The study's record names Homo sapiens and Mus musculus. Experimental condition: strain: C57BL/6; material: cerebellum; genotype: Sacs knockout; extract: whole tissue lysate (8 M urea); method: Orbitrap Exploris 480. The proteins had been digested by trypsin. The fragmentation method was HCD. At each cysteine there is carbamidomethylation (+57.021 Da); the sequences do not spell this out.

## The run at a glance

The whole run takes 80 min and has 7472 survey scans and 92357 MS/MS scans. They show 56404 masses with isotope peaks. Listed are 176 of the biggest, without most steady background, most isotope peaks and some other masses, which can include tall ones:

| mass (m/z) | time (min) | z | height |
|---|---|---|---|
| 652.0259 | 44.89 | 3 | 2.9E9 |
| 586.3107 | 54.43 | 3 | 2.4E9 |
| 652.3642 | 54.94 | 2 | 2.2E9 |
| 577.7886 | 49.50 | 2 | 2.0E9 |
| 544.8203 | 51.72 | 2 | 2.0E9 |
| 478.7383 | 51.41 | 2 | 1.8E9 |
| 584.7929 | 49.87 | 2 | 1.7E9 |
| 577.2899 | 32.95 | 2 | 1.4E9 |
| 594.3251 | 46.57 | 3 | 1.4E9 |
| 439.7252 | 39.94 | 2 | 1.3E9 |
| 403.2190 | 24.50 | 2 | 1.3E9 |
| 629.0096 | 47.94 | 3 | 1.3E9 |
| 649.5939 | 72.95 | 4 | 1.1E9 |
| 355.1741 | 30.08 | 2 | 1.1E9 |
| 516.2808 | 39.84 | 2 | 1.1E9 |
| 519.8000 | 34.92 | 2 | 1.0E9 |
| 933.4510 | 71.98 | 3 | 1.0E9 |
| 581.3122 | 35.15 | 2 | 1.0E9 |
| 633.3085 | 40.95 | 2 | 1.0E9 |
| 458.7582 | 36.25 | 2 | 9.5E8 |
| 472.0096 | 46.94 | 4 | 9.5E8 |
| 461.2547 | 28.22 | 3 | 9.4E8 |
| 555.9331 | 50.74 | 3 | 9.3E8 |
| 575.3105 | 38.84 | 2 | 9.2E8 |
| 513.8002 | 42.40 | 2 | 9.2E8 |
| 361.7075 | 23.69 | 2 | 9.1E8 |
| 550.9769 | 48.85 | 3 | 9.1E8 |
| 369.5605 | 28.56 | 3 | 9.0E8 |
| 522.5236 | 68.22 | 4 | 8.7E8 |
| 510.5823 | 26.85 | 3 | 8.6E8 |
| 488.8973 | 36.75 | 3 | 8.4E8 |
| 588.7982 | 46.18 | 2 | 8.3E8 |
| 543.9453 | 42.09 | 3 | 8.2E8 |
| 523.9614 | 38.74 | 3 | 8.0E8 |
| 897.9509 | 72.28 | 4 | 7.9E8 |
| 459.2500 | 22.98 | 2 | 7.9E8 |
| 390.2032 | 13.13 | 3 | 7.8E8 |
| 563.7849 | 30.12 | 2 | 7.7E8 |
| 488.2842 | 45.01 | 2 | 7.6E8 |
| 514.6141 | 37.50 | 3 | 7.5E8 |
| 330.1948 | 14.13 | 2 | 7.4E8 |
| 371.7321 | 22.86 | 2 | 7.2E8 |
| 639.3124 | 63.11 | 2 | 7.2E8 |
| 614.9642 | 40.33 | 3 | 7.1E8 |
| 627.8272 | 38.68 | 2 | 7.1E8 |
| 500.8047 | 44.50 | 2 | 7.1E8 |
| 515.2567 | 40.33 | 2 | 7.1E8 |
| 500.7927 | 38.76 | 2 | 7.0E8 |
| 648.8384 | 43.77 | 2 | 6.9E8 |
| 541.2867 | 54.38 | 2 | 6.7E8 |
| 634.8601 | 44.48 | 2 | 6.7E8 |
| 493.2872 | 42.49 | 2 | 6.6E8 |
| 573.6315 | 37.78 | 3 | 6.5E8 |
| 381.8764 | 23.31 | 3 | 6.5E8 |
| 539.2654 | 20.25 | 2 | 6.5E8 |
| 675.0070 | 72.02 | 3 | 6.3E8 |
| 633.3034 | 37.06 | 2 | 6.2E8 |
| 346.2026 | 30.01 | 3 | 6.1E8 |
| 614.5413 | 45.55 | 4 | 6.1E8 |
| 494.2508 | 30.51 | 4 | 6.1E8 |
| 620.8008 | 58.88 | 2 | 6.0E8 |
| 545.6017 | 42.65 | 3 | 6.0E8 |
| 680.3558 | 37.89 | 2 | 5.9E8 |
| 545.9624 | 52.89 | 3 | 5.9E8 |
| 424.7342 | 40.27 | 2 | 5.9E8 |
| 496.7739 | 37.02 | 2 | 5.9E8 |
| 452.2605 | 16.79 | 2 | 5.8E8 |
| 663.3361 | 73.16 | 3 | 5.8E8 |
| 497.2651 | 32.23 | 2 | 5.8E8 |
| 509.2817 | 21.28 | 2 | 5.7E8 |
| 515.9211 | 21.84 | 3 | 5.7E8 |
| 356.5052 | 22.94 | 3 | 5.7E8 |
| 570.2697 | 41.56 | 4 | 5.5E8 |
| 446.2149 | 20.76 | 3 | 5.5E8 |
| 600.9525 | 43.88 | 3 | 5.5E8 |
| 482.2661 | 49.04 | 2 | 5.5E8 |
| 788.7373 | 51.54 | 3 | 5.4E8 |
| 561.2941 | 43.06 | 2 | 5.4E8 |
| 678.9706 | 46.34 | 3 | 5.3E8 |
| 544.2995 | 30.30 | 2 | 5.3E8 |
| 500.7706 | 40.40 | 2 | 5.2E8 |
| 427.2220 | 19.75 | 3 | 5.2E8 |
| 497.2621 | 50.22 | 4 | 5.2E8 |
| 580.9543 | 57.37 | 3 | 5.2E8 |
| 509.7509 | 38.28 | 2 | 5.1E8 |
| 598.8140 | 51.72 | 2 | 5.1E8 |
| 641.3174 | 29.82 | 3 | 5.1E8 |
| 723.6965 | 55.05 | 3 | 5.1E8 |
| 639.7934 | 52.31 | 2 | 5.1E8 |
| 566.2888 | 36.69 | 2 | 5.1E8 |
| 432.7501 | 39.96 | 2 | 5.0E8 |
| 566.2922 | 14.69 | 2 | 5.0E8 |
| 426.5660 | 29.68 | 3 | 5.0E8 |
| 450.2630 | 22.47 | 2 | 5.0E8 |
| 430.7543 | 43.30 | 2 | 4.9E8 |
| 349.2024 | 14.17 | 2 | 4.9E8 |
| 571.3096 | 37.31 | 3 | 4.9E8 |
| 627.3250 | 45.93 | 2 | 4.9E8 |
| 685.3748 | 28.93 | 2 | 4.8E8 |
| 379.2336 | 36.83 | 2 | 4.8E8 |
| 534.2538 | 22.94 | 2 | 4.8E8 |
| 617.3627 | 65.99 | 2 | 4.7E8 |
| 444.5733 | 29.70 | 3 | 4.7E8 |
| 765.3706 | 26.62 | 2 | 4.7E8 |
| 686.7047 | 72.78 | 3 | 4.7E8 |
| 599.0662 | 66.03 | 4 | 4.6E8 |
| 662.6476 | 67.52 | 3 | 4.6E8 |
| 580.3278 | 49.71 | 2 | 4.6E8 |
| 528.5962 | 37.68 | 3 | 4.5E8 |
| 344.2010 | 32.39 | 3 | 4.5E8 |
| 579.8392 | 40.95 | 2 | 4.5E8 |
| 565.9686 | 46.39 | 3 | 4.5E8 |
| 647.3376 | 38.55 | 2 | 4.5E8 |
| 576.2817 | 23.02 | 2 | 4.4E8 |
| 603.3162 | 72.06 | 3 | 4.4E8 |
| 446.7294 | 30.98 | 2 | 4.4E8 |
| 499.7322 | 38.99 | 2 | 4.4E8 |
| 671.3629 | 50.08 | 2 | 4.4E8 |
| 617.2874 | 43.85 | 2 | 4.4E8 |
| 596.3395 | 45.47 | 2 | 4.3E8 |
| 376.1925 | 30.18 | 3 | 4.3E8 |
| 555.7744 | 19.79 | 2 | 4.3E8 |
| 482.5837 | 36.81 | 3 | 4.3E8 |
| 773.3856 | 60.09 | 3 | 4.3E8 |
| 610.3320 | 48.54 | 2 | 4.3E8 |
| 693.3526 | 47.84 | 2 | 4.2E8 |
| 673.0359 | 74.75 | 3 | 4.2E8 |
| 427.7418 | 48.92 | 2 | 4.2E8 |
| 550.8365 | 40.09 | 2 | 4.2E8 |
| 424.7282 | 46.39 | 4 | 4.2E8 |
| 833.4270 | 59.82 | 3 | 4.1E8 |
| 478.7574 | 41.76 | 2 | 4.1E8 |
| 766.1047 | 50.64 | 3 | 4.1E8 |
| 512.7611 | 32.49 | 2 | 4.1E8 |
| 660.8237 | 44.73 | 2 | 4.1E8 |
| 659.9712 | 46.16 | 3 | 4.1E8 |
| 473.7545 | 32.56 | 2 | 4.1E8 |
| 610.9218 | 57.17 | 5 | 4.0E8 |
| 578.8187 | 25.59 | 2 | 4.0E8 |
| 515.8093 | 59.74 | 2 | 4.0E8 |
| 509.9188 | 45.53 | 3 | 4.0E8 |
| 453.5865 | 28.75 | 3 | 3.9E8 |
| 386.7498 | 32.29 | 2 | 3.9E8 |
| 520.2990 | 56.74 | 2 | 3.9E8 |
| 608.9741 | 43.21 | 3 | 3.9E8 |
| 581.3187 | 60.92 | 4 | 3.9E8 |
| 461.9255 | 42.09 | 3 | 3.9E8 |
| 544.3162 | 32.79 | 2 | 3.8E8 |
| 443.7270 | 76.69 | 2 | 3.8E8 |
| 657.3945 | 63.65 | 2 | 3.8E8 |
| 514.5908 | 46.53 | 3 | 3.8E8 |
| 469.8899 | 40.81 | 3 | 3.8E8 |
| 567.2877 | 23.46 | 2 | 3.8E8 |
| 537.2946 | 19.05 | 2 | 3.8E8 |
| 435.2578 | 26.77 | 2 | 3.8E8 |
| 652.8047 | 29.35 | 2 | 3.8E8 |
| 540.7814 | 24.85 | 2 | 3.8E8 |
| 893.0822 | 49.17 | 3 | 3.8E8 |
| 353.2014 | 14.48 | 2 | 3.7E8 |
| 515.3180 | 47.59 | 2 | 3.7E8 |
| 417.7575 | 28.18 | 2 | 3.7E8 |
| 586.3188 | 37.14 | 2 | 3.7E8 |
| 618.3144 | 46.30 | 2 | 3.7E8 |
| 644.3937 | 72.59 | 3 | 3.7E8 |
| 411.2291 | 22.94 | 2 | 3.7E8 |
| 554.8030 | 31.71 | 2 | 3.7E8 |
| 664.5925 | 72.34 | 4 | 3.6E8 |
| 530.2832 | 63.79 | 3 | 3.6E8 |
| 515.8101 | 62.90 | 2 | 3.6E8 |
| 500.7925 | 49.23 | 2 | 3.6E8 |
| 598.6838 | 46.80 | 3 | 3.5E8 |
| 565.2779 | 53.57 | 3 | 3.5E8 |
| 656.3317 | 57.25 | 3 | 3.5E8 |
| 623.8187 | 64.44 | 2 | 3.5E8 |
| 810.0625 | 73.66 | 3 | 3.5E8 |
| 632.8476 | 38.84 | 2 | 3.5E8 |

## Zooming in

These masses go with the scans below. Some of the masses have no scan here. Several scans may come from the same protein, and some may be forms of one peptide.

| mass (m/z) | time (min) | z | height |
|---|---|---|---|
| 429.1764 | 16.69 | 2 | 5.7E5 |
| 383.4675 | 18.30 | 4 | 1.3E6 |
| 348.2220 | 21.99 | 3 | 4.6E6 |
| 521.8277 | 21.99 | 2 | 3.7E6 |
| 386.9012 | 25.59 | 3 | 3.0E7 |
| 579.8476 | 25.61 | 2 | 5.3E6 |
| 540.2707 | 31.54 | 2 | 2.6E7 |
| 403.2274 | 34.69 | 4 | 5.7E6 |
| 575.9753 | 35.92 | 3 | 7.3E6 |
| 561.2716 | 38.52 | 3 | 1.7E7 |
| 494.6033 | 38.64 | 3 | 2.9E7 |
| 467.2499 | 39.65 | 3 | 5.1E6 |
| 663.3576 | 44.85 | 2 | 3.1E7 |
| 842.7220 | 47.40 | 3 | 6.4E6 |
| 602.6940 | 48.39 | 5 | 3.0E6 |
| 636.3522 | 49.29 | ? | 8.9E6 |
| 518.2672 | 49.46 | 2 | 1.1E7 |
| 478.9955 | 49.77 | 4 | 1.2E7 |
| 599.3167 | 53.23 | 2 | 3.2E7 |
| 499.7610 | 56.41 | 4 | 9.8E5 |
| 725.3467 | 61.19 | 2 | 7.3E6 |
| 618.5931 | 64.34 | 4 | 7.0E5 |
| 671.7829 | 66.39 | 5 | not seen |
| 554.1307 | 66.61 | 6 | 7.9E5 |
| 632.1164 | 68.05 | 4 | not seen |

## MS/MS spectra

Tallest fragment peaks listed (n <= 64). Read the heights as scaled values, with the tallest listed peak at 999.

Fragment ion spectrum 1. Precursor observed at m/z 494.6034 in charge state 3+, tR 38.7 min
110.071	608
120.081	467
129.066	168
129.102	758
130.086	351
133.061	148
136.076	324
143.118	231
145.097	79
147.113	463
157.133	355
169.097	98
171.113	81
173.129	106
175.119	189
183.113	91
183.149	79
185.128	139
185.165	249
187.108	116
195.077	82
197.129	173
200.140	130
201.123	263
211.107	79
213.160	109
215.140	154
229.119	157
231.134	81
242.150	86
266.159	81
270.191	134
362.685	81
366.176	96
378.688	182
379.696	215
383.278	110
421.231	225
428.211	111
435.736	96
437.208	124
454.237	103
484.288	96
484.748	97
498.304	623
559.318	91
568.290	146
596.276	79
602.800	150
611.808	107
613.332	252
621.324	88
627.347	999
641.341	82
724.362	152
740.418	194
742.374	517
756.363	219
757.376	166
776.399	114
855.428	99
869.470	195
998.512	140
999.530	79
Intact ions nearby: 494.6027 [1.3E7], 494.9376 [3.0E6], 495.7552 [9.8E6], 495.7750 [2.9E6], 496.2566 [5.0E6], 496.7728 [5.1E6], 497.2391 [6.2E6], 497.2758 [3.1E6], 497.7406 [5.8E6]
Identified fragments: 147.113: y1 | 484.288: y4 | 613.332: y5 | 742.374: y6 | 270.191: b2 | 383.278: b3 | 498.304: b4 | 627.347: b5 | 869.470: b7 | 998.512: b8 | 568.290: b9^2 | 611.808: b10^2 | 129.102: y1-18 | 130.086: y1-17 | 724.362: y6-18 | 362.685: y6-18^2 | 602.800: b10-18^2 | 173.129: internal SI-28 | 183.113: internal SI-18 | 201.123: internal SI | 229.119: internal LD | 110.071: H immonium
Sequences that fit:
1. RILDEIEEHSIK, almost certain, 99%

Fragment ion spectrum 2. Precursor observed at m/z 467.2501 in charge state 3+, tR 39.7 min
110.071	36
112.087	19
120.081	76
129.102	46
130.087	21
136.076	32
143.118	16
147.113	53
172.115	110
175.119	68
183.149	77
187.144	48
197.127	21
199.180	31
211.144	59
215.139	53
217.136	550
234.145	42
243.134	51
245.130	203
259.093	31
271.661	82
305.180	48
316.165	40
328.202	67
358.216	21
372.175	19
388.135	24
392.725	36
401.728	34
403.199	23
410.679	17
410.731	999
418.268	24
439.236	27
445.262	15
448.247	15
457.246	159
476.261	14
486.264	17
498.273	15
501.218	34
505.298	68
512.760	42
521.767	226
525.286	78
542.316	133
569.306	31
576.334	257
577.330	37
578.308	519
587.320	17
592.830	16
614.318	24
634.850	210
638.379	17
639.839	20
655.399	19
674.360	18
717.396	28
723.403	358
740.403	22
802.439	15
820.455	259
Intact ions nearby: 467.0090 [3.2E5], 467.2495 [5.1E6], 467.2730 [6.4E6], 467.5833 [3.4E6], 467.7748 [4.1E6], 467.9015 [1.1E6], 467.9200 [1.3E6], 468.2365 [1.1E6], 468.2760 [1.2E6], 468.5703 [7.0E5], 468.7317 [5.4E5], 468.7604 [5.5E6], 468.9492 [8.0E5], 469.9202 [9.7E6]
Identified fragments: 175.119: y1 | 445.262: y4 | 542.316: y5 | 271.661: y5^2 | 655.399: y6 | 328.202: y6^2 | 392.725: y7^2 | 457.246: y8^2 | 521.767: y9^2 | 578.308: y10^2 | 634.850: y11^2 | 245.130: b2 | 358.216: b3 | 525.286: y5-17 | 638.379: y6-17 | 512.760: y9-18^2 | 569.306: y10-18^2 | 217.136: a2 | 183.149: internal IP-28 | 211.144: internal IP | 215.139: internal LE-28 | 243.134: internal LE | 259.093: internal EE | 372.175: internal LEE | 388.135: internal EEE | 501.218: internal LEEE | 112.087: R-17 immonium
Sequences that fit:
1. MLLEEEIPGGRR, almost certain, 99%

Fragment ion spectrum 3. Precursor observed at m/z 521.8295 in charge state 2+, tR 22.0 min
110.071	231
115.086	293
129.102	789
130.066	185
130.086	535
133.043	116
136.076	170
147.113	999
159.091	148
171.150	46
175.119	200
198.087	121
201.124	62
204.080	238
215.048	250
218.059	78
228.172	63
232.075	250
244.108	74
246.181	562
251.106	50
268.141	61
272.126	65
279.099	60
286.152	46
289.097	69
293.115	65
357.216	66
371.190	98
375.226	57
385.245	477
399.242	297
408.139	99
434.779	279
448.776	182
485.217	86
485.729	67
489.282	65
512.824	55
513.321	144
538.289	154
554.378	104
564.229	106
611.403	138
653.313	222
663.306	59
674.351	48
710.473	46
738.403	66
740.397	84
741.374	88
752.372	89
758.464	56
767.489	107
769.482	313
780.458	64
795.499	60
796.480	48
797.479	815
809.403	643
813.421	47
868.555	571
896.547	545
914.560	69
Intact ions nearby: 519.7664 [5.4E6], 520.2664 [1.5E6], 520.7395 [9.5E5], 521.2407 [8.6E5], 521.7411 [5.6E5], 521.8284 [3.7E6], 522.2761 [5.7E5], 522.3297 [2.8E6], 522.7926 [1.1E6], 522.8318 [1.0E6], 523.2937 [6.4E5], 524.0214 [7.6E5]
Identified fragments: 147.113: y1 | 246.181: y2 | 489.282: y4 | 914.560: y8 | 554.378: b5 | 611.403: b6 | 797.479: b7 | 399.242: b7^2 | 896.547: b8 | 448.776: b8^2 | 129.102: y1-18 | 130.086: y1-17 | 228.172: y2-18 | 780.458: b7-17 | 769.482: a7 | 868.555: a8 | 512.824: precursor-18^2 | 513.321: precursor-17^2 | 159.091: W immonium
Sequences that fit:
1. KRGLVGWVK, almost certain, 99%

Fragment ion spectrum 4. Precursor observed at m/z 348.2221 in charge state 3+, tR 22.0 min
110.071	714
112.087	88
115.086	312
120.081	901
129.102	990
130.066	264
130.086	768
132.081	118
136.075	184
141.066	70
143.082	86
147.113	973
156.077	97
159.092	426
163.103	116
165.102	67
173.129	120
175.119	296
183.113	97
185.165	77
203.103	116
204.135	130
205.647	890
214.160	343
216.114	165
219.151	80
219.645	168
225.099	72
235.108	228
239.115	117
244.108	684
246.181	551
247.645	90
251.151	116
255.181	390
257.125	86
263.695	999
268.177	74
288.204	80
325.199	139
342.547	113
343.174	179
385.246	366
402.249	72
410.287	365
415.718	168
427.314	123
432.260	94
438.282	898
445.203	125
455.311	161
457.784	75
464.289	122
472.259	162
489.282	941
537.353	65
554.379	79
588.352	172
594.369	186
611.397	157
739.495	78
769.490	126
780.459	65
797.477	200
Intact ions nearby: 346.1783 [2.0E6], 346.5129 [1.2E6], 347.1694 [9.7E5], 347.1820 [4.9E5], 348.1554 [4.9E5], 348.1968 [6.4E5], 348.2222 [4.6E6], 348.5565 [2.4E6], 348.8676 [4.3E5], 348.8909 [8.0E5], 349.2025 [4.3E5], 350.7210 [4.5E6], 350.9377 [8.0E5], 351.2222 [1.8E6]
Same neutral mass as scan 3, at another charge and at about the same time. Recurring here: scan 3's b5, b6, b7, y1, y2 and y4.
Identified fragments: 147.113: y1 | 246.181: y2 | 432.260: y3 | 489.282: y4 | 588.352: y5 | 457.784: y8^2 | 455.311: b4 | 554.379: b5 | 611.397: b6 | 797.477: b7 | 129.102: y1-18 | 130.086: y1-17 | 472.259: y4-17 | 268.177: b2-17 | 325.199: b3-17 | 163.103: b3-17^2 | 438.282: b4-17 | 219.151: b4-18^2 | 219.645: b4-17^2 | 537.353: b5-17 | 594.369: b6-17 | 780.459: b7-17 | 427.314: a4 | 342.547: precursor-17^3 | 343.174: internal VGW | 112.087: R-17 immonium | 159.092: W immonium
Sequences that fit:
1. KRGLVGWVK, almost certain, 99%

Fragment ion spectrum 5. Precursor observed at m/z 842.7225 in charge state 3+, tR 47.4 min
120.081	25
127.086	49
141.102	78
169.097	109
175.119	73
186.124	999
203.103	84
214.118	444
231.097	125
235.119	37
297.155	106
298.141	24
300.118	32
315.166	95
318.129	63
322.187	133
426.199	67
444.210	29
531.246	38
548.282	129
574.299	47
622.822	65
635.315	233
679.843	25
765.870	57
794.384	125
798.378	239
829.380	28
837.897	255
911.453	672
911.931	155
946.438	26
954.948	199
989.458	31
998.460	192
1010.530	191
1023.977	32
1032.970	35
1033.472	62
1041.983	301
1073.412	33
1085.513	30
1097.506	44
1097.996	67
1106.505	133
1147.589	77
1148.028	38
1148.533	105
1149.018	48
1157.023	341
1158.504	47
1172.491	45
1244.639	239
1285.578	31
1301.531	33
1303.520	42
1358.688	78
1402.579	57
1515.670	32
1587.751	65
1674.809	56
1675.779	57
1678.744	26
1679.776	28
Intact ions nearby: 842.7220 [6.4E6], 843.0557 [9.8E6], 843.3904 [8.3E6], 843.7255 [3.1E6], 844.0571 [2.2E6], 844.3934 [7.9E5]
Identified fragments: 175.119: y1 | 322.187: y2 | 548.282: y4 | 635.315: y5 | 798.378: y6 | 911.453: y7 | 1010.530: y8 | 1147.589: y9 | 574.299: y9^2 | 1244.639: y10 | 622.822: y10^2 | 1358.688: y11 | 679.843: y11^2 | 765.870: y13^2 | 1587.751: y14 | 794.384: y14^2 | 837.897: y15^2 | 954.948: y17^2 | 998.460: y18^2 | 1041.983: y19^2 | 1106.505: y20^2 | 1157.023: y21^2 | 214.118: b2 | 315.166: b3 | 444.210: b4 | 531.246: b5 | 829.380: y15-17^2 | 989.458: y18-18^2 | 1032.970: y19-18^2 | 1033.472: y19-17^2 | 1097.506: y20-18^2 | 1097.996: y20-17^2 | 1148.028: y21-18^2 | 297.155: b3-18 | 298.141: b3-17 | 426.199: b4-18 | 186.124: a2 | 203.103: internal TE-28 | 231.097: internal TE | 235.119: internal PH | 300.118: internal TES-18 | 318.129: internal TES | 120.081: F immonium
Sequences that fit:
1. NVTESSSFSGGDNPHVLYSPEFR, almost certain, 99%

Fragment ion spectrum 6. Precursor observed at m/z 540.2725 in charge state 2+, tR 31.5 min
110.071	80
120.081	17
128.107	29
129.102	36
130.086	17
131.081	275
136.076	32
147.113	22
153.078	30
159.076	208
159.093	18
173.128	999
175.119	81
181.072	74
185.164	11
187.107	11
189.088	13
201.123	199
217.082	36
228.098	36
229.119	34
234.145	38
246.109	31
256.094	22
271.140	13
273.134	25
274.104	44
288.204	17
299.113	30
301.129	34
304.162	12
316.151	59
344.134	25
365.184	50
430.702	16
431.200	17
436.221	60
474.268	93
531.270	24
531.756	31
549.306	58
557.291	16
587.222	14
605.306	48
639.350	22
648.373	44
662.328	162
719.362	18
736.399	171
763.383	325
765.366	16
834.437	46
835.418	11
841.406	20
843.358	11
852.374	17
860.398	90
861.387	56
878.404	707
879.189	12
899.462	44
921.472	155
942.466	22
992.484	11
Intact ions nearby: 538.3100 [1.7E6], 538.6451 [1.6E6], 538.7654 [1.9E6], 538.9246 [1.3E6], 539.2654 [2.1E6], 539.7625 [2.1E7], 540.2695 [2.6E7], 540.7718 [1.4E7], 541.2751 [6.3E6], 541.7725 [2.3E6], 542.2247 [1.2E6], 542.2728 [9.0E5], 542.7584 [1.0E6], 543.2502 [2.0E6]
Identified fragments: 147.113: y1 | 234.145: y2 | 365.184: y3 | 436.221: y4 | 549.306: y5 | 648.373: y6 | 834.437: y8 | 921.472: y9 | 159.076: b2 | 246.109: b3 | 129.102: y1-18 | 130.086: y1-17 | 228.098: b3-18 | 131.081: a2 | 531.270: precursor-18^2 | 531.756: precursor-17^2 | 256.094: internal SAD-18 | 274.104: internal SAD
Sequences that fit:
1. SASADVLAMSK, almost certain, 99%

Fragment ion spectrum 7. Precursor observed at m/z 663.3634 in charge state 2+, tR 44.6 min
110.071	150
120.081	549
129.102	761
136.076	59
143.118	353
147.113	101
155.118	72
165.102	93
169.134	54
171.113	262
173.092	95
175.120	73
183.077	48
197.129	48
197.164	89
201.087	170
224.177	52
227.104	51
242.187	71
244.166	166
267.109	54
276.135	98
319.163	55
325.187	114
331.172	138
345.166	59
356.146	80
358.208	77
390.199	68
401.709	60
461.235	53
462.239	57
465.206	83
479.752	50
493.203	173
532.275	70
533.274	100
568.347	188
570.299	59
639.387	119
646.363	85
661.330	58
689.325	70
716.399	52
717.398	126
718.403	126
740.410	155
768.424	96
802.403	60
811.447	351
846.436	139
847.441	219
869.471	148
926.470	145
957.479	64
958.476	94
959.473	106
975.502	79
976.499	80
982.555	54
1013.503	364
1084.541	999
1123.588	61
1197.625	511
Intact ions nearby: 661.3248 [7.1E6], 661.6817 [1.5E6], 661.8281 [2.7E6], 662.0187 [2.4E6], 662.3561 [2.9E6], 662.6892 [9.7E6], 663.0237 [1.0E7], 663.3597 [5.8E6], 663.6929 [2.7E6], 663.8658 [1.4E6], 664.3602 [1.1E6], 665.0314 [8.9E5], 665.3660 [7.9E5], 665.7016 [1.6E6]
Identified fragments: 175.120: y1 | 570.299: y4 | 740.410: y6 | 811.447: y7 | 926.470: y8 | 1013.503: y9 | 1084.541: y10 | 1197.625: y11 | 242.187: b2 | 224.177: b2-18 | 120.081: F immonium
Sequences that fit:
1. KLASDAGIFFTR, almost certain, 99%

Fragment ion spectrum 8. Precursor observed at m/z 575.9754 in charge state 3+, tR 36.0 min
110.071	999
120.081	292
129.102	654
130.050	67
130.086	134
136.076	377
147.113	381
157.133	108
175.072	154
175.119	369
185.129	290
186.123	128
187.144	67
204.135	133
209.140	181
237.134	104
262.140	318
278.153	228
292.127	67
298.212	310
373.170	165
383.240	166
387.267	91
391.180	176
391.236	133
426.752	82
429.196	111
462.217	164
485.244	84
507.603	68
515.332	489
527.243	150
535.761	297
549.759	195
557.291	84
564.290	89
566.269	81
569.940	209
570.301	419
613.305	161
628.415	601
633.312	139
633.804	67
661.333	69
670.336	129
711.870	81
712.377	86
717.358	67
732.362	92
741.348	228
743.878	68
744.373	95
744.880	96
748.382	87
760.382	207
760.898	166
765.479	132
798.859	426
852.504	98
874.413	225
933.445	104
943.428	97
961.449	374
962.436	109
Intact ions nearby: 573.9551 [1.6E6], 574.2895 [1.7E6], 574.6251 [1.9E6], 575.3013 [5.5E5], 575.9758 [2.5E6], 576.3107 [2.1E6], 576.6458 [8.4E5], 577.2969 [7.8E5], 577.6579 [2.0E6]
Identified fragments: 175.119: y1 | 387.267: y3 | 515.332: y4 | 628.415: y5 | 765.479: y6 | 383.240: y6^2 | 852.504: y7 | 426.752: y7^2 | 485.244: b4 | 613.305: b5 | 760.382: b6 | 874.413: b7 | 961.449: b8 | 549.759: b9^2 | 670.336: b11^2 | 748.382: y12-17^2 | 429.196: b7-17^2 | 943.428: b8-18 | 661.333: b11-18^2 | 186.123: a2 | 570.301: precursor-17^3 | 110.071: H immonium | 120.081: F immonium
Sequences that fit:
1. NVRDQFNSHIQLVR, almost certain, 99%

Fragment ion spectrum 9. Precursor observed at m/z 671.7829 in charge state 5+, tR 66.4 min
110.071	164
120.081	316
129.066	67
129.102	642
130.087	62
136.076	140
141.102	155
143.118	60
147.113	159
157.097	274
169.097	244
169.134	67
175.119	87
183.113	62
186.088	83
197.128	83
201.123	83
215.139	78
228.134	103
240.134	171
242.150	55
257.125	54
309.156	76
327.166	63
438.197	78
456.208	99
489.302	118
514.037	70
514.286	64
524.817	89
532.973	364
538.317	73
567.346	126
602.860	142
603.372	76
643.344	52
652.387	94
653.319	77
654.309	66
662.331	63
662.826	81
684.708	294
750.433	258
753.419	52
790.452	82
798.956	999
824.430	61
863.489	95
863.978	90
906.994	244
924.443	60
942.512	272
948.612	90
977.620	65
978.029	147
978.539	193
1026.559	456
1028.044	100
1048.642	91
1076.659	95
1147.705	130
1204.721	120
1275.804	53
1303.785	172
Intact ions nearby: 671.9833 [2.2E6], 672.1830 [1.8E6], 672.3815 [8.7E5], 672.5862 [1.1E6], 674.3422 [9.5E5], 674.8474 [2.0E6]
Identified fragments: 175.119: y1 | 538.317: y8^2 | 750.433: y12^2 | 798.956: y13^2 | 532.973: y13^3 | 863.489: y14^2 | 906.994: y15^2 | 942.512: y16^2 | 978.029: y17^2 | 1026.559: y18^2 | 684.708: y18^3 | 157.097: b2 | 228.134: b3 | 948.612: b10 | 1076.659: b11 | 567.346: b12^2 | 1204.721: b13 | 602.860: b13^2 | 1303.785: b14 | 790.452: y13-17^2 | 129.102: a2 | 129.066: internal AG | 141.102: internal PA-28 | 169.097: internal PA | 169.134: internal VP-28 | 186.088: internal QG | 197.128: internal VP | 240.134: internal PAA | 242.150: internal LQ | 257.125: internal QGA | 327.166: internal PAAS | 456.208: internal PAASE | 120.081: F immonium | 978.539: y17^2 iso1
Sequences that fit:
1. GVAGALRPLLQGAVPAASEPPVLDVKRPFLCR, highly likely, 90%

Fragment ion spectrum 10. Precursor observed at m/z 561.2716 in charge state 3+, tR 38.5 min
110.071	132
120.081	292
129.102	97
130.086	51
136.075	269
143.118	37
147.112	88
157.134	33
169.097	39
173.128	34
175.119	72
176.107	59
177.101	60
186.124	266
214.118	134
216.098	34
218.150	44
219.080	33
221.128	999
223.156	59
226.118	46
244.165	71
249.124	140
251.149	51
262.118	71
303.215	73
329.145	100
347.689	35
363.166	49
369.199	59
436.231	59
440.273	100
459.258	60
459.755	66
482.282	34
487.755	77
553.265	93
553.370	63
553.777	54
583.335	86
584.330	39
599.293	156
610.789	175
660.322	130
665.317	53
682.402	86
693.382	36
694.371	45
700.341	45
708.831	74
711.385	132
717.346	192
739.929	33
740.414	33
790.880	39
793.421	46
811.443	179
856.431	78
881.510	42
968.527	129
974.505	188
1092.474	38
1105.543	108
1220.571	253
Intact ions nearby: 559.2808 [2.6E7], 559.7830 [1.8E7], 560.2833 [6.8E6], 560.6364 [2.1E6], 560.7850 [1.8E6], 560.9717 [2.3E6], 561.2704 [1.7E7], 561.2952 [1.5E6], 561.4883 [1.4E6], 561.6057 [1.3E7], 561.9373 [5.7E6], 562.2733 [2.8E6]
Identified fragments: 147.112: y1 | 303.215: y2 | 440.273: y3 | 682.402: y5 | 811.443: y6 | 974.505: y7 | 487.755: y7^2 | 1105.543: y8 | 1220.571: y9 | 610.789: y9^2 | 660.322: y10^2 | 717.346: y11^2 | 790.880: y12^2 | 249.124: b2 | 363.166: b3 | 129.102: y1-18 | 130.086: y1-17 | 708.831: y11-17^2 | 221.128: a2 | 186.124: internal NV-28 | 214.118: internal NV | 262.118: internal FN | 329.145: internal NVD | 110.071: H immonium | 120.081: F immonium | 136.075: Y immonium
Sequences that fit:
1. TFNVDMYEEIHRK, almost certain, 99%
Probable second peptide in the scan: HIANYISGIQTIGHR [z=3] - 175.119: y1 | 251.149: b2 | 369.199: y3 | 436.231: b4 | 482.282: y4 | 583.335: y5 | 599.293: b5 | 711.385: y6 | 856.431: b8 | 968.527: y9

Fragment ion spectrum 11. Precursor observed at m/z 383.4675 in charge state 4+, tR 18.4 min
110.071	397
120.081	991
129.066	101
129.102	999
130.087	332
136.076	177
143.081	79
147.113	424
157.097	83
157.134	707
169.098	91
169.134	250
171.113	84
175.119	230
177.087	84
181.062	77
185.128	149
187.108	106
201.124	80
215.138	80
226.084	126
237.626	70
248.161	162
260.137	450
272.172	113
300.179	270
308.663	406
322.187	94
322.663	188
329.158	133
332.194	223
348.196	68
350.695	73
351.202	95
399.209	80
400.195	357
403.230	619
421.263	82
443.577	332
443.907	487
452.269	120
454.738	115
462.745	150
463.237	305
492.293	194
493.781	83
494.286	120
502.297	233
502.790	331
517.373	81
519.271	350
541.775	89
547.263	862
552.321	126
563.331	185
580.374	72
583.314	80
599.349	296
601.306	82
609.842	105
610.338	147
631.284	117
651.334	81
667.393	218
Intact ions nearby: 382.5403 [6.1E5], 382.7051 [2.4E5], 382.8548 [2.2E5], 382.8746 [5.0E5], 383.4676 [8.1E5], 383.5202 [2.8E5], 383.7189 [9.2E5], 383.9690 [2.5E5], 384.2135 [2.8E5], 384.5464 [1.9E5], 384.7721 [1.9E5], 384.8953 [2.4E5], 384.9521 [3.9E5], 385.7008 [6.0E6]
Identified fragments: 147.113: y1 | 248.161: y2 | 452.269: y7^2 | 502.790: y8^2 | 552.321: y9^2 | 609.842: y10^2 | 185.128: b2 | 129.102: y1-18 | 130.087: y1-17 | 493.781: y8-18^2 | 494.286: y8-17^2 | 157.134: a2 | 610.338: y10^2 iso1
Sequences that fit:
1. AIQDVTIKREETK, almost certain, 99%

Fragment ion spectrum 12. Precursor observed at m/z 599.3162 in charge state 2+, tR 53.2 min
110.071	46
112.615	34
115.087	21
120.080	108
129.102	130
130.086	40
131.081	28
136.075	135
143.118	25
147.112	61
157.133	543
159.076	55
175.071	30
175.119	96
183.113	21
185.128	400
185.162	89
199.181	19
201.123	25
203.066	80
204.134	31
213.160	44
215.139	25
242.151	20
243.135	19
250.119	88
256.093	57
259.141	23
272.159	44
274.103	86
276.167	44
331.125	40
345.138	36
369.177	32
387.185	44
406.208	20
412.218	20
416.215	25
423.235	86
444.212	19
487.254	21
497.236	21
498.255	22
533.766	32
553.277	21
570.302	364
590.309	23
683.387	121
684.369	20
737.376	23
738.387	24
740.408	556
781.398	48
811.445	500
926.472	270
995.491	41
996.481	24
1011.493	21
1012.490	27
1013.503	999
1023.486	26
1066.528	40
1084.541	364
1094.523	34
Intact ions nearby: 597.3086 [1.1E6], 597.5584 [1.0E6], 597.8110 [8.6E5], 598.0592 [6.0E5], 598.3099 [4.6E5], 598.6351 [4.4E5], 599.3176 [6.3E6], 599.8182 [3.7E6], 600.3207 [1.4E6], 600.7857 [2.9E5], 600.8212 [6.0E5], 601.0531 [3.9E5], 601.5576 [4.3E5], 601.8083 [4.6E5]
Against scan 7, this peptide measures about 128.09 Da lighter. The peaks in common include scan 7's y1, y4, y6, y7, y8, y9 and y10.
Identified fragments: 175.119: y1 | 276.167: y2 | 423.235: y3 | 570.302: y4 | 683.387: y5 | 740.408: y6 | 811.445: y7 | 926.472: y8 | 1013.503: y9 | 1084.541: y10 | 185.128: b2 | 272.159: b3 | 387.185: b4 | 259.141: y2-17 | 406.208: y3-17 | 553.277: y4-17 | 995.491: y9-18 | 996.481: y9-17 | 498.255: y9-18^2 | 1066.528: y10-18 | 533.766: y10-18^2 | 369.177: b4-18 | 497.236: b6-18 | 157.133: a2 | 590.309: precursor-18^2 | 131.081: internal AS-28 | 159.076: internal AS | 175.071: internal SD-28 | 203.066: internal SD | 242.151: internal AGI | 256.093: internal ASD-18 | 274.103: internal ASD | 331.125: internal SDAG | 345.138: internal ASDA | 120.080: F immonium
Sequences that fit:
1. LASDAGIFFTR, almost certain, 99%

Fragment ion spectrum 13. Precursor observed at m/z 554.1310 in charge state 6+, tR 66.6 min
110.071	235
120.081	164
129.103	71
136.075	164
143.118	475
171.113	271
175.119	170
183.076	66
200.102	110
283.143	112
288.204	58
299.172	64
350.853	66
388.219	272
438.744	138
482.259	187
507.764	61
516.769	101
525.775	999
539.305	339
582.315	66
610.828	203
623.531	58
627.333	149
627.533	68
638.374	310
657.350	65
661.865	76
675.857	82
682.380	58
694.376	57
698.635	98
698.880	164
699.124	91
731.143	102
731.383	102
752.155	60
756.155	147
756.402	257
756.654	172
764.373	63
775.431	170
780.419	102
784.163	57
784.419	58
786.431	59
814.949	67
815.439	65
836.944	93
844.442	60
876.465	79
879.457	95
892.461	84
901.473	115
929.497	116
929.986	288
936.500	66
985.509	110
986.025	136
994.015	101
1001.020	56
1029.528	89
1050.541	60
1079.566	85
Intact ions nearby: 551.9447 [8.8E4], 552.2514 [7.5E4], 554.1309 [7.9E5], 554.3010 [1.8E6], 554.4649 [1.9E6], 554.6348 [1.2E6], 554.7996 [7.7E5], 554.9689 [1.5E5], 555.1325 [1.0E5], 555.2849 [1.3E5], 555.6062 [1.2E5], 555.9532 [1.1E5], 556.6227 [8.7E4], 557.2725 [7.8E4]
Identified fragments: 175.119: y1 | 288.204: y2 | 539.305: y4 | 638.374: y5 | 775.431: y6 | 388.219: y6^2 | 438.744: y7^2 | 482.259: y8^2 | 1050.541: y9 | 525.775: y9^2 | 350.853: y9^3 | 582.315: y10^2 | 610.828: y11^2 | 171.113: b2 | 299.172: b3 | 929.497: b16^2 | 815.439: b22^3 | 516.769: y9-18^2 | 143.118: a2 | 200.102: internal AQ | 110.071: H immonium | 120.081: F immonium
Sequences that fit:
1. VAQTEFDRQAEVTRLLLEGISSTHVNHLR, almost certain, 99%

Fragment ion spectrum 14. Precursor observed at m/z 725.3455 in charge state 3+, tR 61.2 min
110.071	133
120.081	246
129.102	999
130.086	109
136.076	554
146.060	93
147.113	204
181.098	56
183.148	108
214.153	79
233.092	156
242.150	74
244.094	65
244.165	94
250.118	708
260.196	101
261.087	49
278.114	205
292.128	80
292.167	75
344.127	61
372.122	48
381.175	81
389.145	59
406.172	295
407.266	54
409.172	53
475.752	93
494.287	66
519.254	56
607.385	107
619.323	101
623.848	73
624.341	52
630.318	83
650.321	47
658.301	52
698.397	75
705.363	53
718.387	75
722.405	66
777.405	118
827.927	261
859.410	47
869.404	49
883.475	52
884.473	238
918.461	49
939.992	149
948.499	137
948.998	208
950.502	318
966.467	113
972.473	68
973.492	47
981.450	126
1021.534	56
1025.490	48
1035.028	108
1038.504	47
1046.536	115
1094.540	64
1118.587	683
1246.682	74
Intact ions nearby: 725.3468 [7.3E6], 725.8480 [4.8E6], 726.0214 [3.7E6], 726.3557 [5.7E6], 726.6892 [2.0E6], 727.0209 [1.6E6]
Identified fragments: 883.475: y7 | 1046.536: y8 | 658.301: b6 | 869.404: b8 | 110.071: H immonium | 120.081: F immonium | 136.076: Y immonium
Sequences that fit:
1. ANHSFTPNCVYDLFVHPR, about even, 60%
2. KCQEQSTKFEISSNSCLK, less likely, 10%
More than one peptide fits the precursor and some of the fragments.

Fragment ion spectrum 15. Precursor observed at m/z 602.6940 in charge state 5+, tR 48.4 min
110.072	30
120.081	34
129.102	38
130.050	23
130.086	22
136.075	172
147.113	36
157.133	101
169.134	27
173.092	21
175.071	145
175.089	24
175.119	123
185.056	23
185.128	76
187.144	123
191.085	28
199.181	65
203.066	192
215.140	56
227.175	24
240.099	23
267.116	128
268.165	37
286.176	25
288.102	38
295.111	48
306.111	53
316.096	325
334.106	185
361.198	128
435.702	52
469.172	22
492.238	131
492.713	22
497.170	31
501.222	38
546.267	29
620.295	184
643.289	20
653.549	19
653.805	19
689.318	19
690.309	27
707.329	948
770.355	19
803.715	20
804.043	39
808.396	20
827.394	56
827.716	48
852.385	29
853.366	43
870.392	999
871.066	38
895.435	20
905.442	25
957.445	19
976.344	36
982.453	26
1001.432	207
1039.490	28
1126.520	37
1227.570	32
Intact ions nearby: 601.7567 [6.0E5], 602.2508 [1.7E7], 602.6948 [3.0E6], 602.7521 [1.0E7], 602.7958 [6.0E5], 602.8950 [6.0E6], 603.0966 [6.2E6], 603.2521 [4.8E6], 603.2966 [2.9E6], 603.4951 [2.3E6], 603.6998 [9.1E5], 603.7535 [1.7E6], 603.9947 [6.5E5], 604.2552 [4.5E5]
Identified fragments: 147.113: y1 | 546.267: y4 | 808.396: y6 | 895.435: y7 | 982.453: y8 | 1039.490: y9 | 1126.520: y10 | 1227.570: y11 | 870.392: y15^2 | 803.715: y21^3 | 827.394: y22^3 | 871.066: y23^3 | 185.128: b2 | 286.176: b3 | 129.102: y1-18 | 130.086: y1-17 | 268.165: b3-18 | 157.133: a2 | 110.072: H immonium | 120.081: F immonium | 136.075: Y immonium | 804.043: y21^3 iso1
Sequences that fit:
1. LATLMATEEGRPHFEVTSGSSVYHFDK, almost certain, 99%
Probable second peptide in the scan: DSMYSQMWR [z=2] - 175.119: y1 | 203.066: b2 | 334.106: b3 | 361.198: y2 | 492.238: y3 | 497.170: b4 | 620.295: y4 | 707.329: y5 | 1001.432: y7

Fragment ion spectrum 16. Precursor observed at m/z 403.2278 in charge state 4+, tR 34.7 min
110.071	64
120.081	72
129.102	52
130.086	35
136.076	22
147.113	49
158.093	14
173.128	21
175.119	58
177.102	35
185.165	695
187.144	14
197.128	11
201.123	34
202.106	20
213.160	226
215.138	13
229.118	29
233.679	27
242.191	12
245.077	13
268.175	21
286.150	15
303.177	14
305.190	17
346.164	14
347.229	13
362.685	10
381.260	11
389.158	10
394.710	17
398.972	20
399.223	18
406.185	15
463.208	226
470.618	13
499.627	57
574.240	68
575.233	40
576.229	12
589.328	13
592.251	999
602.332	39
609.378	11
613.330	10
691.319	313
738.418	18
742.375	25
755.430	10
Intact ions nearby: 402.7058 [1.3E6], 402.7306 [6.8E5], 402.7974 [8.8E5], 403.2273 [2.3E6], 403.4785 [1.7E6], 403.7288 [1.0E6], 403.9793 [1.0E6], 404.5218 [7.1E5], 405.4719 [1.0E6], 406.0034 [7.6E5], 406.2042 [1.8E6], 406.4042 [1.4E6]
Relative to scan 1, this peptide measures about 128.09 Da heavier. The peaks in common include scan 1's y1, y5 and y6.
Identified fragments: 147.113: y1 | 347.229: y3 | 613.330: y5 | 742.375: y6 | 129.102: y1-18 | 130.086: y1-17 | 362.685: y6-18^2 | 268.175: b2-17 | 381.260: b3-17 | 609.378: b5-17 | 305.190: b5-17^2 | 738.418: b6-17 | 398.972: precursor-17^4 | 110.071: H immonium | 399.223: precursor-17^4 iso1
Sequences that fit:
1. KRILDEIEEHSIK, highly likely, 90%

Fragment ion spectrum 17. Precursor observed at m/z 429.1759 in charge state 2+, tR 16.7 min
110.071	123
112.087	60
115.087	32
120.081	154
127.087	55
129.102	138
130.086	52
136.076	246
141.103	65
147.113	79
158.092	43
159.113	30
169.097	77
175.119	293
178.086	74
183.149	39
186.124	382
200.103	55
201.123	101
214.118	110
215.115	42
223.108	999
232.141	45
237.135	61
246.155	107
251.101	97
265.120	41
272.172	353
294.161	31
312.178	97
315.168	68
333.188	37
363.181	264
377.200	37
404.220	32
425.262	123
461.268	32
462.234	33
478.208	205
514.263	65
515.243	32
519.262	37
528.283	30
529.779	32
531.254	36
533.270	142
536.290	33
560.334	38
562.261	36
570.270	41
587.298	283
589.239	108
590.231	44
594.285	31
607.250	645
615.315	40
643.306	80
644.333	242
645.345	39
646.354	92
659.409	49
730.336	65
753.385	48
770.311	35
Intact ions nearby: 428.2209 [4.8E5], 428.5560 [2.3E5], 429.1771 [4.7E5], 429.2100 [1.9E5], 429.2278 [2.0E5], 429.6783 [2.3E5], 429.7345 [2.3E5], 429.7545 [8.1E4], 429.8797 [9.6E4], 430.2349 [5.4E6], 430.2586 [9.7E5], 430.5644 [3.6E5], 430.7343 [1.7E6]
Identified fragments: 175.119: y1 | 232.141: y2 | 478.208: y4 | 607.250: y5 | 770.311: y6 | 251.101: b2 | 158.092: y1-17 | 215.115: y2-17 | 589.239: y5-18 | 590.231: y5-17 | 223.108: a2 | 112.087: R-17 immonium | 136.076: Y immonium
Sequences that fit:
1. SYEMDGR, highly likely, 90%
2. SYEDMGR, less likely, 5%
The order of two neighbouring residues is in doubt.

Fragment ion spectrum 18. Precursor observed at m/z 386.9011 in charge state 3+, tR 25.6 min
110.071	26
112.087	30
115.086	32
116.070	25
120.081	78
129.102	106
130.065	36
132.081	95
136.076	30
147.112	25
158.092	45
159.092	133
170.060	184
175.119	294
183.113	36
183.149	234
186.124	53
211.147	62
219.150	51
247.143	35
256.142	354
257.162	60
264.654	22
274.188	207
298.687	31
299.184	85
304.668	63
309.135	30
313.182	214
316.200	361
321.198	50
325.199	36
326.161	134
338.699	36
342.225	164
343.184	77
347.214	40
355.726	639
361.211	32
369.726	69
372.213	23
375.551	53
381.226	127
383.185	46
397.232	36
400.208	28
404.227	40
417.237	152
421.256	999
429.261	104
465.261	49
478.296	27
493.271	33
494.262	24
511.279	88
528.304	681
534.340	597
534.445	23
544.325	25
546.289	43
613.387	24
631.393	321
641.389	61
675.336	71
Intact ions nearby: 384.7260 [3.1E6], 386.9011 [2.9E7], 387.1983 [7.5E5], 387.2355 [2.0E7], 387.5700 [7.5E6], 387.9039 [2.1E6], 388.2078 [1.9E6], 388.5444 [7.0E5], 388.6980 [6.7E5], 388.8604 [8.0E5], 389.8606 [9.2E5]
Identified fragments: 175.119: y1 | 274.188: y2 | 421.256: y3 | 534.340: y4 | 631.393: y5 | 316.200: y5^2 | 343.184: b2 | 400.208: b3 | 528.304: b4 | 264.654: b4^2 | 313.182: b5^2 | 369.726: b6^2 | 158.092: y1-17 | 257.162: y2-17 | 404.227: y3-17 | 478.296: y8-17^2 | 326.161: b2-17 | 383.185: b3-17 | 511.279: b4-17 | 256.142: b4-17^2 | 304.668: b5-17^2 | 361.211: b6-17^2 | 372.213: a3 | 381.226: precursor-17^3 | 186.124: internal GK | 219.150: internal FV-28 | 247.143: internal FV | 342.225: internal RGK | 112.087: R-17 immonium | 120.081: F immonium | 159.092: W immonium
Sequences that fit:
1. WRGKPLFVR, almost certain, 99%

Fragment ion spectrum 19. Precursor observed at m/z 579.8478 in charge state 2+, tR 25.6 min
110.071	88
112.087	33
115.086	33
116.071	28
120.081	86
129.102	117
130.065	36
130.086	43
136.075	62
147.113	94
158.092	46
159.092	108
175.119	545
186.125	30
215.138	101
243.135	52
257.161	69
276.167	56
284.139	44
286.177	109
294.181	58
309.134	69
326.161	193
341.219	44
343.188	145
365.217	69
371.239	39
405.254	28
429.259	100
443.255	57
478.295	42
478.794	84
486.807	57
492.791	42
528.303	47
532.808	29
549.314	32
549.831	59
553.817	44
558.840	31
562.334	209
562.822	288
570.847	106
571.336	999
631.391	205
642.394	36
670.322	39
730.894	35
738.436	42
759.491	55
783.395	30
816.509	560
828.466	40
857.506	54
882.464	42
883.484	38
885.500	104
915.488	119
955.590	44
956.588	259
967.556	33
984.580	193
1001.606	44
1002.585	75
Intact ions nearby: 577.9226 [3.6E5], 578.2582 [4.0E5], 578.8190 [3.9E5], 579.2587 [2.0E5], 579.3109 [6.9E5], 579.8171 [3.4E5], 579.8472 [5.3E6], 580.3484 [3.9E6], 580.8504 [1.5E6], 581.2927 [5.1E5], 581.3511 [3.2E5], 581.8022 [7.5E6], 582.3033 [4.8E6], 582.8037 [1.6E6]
The same neutral mass as scan 18, in a different charge state and at about the same time. Recurring here: scan 18's b2, b4, y1 and y5.
Identified fragments: 175.119: y1 | 631.391: y5 | 759.491: y6 | 816.509: y7 | 486.807: y8^2 | 343.188: b2 | 528.303: b4 | 738.436: b6 | 885.500: b7 | 443.255: b7^2 | 984.580: b8 | 492.791: b8^2 | 158.092: y1-17 | 257.161: y2-17 | 955.590: y8-17 | 478.295: y8-17^2 | 326.161: b2-17 | 967.556: b8-17 | 570.847: precursor-18^2 | 571.336: precursor-17^2 | 186.125: internal GK | 112.087: R-17 immonium | 120.081: F immonium | 159.092: W immonium
Sequences that fit:
1. WRGKPLFVR, almost certain, 99%

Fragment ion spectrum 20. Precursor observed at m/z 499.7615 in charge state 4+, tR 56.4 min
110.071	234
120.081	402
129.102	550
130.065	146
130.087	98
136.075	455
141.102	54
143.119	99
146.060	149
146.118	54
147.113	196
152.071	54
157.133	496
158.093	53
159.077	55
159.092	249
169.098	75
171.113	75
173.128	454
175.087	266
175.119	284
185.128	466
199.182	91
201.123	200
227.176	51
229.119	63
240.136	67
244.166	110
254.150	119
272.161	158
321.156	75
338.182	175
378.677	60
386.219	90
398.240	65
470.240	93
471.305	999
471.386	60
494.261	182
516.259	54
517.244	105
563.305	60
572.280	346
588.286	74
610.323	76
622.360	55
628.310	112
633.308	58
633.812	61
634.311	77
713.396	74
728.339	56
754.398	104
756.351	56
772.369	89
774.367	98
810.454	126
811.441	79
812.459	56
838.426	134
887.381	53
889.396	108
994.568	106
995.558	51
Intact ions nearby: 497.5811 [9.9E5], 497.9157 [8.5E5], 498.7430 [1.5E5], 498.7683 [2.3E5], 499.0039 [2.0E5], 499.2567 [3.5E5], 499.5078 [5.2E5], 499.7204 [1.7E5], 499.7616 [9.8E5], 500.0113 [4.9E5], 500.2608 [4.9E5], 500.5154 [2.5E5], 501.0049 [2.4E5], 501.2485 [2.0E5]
Identified fragments: 175.119: y1 | 338.182: y2 | 572.280: y4 | 774.367: y5 | 889.396: y6 | 634.311: y10^2 | 628.310: y16^3 | 185.128: b2 | 272.161: b3 | 994.568: b10 | 158.093: y1-17 | 321.156: y2-17 | 254.150: b3-18 | 157.133: a2 | 244.166: a3 | 494.261: internal PPAID | 136.075: Y immonium | 159.092: W immonium
Sequences that fit:
1. LASLSEKPPAIDW(ox)AYYR, more likely than not, 70%

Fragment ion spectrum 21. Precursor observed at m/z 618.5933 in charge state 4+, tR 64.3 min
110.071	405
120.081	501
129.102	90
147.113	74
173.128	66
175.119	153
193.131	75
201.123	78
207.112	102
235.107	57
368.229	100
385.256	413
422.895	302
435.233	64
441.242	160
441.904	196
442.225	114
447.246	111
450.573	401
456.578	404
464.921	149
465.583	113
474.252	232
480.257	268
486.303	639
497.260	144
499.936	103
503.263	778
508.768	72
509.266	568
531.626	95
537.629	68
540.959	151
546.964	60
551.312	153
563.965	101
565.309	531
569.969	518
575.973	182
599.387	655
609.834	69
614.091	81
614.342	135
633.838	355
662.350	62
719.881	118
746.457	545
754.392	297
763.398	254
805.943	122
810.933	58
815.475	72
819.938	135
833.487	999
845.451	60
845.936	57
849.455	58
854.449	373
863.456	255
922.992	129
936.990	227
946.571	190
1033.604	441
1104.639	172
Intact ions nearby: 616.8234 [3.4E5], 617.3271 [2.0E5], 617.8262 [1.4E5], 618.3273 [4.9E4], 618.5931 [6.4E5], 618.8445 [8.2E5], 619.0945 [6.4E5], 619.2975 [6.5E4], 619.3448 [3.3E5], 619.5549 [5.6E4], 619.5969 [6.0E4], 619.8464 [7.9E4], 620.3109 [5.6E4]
Identified fragments: 175.119: y1 | 385.256: y3 | 193.131: y3^2 | 486.303: y4 | 599.387: y5 | 746.457: y6 | 833.487: y7 | 946.571: y8 | 1033.604: y9 | 1104.639: y10 | 435.233: b8^2 | 508.768: b9^2 | 565.309: b10^2 | 633.838: b11^2 | 422.895: b11^3 | 456.578: b12^3 | 719.881: b13^2 | 480.257: b13^3 | 763.398: b14^2 | 509.266: b14^3 | 819.938: b15^2 | 546.964: b15^3 | 863.456: b16^2 | 575.973: b16^3 | 936.990: b17^2 | 368.229: y3-17 | 815.475: y7-18 | 754.392: b14-18^2 | 810.933: b15-18^2 | 854.449: b16-18^2 | 614.091: precursor-18^4 | 614.342: precursor-17^4 | 173.128: internal SL-28 | 201.123: internal SL | 207.112: internal SF-28 | 235.107: internal SF | 110.071: H immonium | 120.081: F immonium
Sequences that fit:
1. RLGAAERDFIHTASLSFLTPLR, almost certain, 99%

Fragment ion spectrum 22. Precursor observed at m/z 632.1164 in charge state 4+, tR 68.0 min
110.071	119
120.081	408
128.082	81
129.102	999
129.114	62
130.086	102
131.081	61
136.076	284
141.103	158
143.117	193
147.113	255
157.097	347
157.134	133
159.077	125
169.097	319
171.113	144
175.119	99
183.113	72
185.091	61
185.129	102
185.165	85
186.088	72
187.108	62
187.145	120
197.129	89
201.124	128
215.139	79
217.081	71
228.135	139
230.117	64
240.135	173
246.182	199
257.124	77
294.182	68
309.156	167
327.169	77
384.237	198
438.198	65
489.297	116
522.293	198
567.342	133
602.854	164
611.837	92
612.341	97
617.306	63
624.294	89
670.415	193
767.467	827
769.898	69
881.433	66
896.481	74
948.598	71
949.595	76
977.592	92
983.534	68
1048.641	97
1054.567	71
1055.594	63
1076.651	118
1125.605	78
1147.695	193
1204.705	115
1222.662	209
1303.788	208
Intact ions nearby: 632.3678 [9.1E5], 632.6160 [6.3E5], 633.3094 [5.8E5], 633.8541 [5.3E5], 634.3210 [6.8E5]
Against scan 9, the neutral mass is about 829.44 Da lighter. Shared peaks include scan 9's b2, b3, b10, b11, b12^2, b13, b13^2 and b14. Moved by the same mass, divided by the ion's charge: that scan's y13^2 to 384.237 (y7^2 here), y18^2 to 611.837 (y12^2 here).
Identified fragments: 147.113: y1 | 246.182: y2 | 670.415: y6 | 767.467: y7 | 384.237: y7^2 | 983.534: y9 | 1054.567: y10 | 1125.605: y11 | 1222.662: y12 | 611.837: y12^2 | 157.097: b2 | 228.135: b3 | 948.598: b10 | 1076.651: b11 | 567.342: b12^2 | 1204.705: b13 | 602.854: b13^2 | 1303.788: b14 | 130.086: y1-17 | 129.102: a2 | 131.081: internal AS-28 | 141.103: internal PA-28 | 143.117: internal VA-28 | 157.134: internal AL-28 | 159.077: internal AS | 169.097: internal PA | 171.113: internal VA | 185.129: internal AL | 186.088: internal QG | 197.129: internal VP | 217.081: internal SE | 240.135: internal PAA | 257.124: internal QGA | 294.182: internal PPV | 522.293: internal PPVLD | 129.114: R immonium | 612.341: y12^2 iso1 | 949.595: b10 iso1
Sequences that fit:
1. GVAGALRPLLQGAVPAASEPPVLDVK, almost certain, 99%

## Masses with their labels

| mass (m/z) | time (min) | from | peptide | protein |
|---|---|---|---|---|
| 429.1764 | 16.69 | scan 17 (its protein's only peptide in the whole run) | SYEMDGR | Mpp4 (rests on one peptide) |
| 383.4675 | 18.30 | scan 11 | AIQDVTIKREETK | Rnf214 |
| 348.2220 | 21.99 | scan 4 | KRGLVGWVK | Acyp2 |
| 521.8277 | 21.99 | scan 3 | KRGLVGWVK | Acyp2 |
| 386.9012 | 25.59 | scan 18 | WRGKPLFVR | Uqcrfs1 (or a close relative) |
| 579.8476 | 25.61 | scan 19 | WRGKPLFVR | Uqcrfs1 (or a close relative) |
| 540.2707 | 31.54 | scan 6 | SASADVLAMSK | Uqcrfs1 |
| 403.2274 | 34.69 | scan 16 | KRILDEIEEHSIK | Septin2 |
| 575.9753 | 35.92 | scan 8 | NVRDQFNSHIQLVR | Rnf214 |
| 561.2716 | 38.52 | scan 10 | TFNVDMYEEIHRK | Gps1 |
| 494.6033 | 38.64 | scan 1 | RILDEIEEHSIK | Septin2 |
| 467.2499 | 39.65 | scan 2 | MLLEEEIPGGRR | Abi2 |
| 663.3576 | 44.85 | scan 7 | KLASDAGIFFTR | Sh3glb2 |
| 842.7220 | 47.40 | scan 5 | NVTESSSFSGGDNPHVLYSPEFR | Mag |
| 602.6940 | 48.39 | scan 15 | LATLMATEEGRPHFEVTSGSSVYHFDK | Setd7 |
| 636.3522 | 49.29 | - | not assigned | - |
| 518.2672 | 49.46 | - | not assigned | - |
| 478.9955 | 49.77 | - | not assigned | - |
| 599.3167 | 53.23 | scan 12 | LASDAGIFFTR | Sh3glb2 |
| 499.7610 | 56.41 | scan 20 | LASLSEKPPAIDW(ox)AYYR (uncertain) | Atp5pd, if the peptide is right |
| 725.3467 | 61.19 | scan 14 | ANHSFTPNCVYDLFVHPR (uncertain) | Setd7, if the peptide is right |
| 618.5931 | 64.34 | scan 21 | RLGAAERDFIHTASLSFLTPLR | Sh3glb2 |
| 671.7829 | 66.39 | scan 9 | GVAGALRPLLQGAVPAASEPPVLDVKRPFLCR | Uqcrfs1 |
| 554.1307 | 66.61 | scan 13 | VAQTEFDRQAEVTRLLLEGISSTHVNHLR | Sh3glb2 |
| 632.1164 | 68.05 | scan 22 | GVAGALRPLLQGAVPAASEPPVLDVK | Uqcrfs1 |

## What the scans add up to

- Scans 1 and 16: 2 peptides of Septin-2 (Septin2, P42208). These scans cover residues 197-209 of its 361 residues.
- Scans 6, 9, 18, 19 and 22: 4 peptides of Cytochrome b-c1 complex subunit Rieske, mitochondrial (Uqcrfs1, Q9CR68). These scans cover residues 21-52, 141-151 and 169-177 of its 274 residues. 1 of the peptides could also come from a close relative.
- Scans 7, 12, 13 and 21: 4 peptides of Endophilin-B2 (Sh3glb2, Q8R3V5). These scans cover residues 7-18, 124-145 and 223-251 of its 400 residues.
- Scans 8 and 11: 2 peptides of RING finger protein 214 (Rnf214, Q8BFU3). These scans cover residues 278-290 and 410-423 of its 668 residues.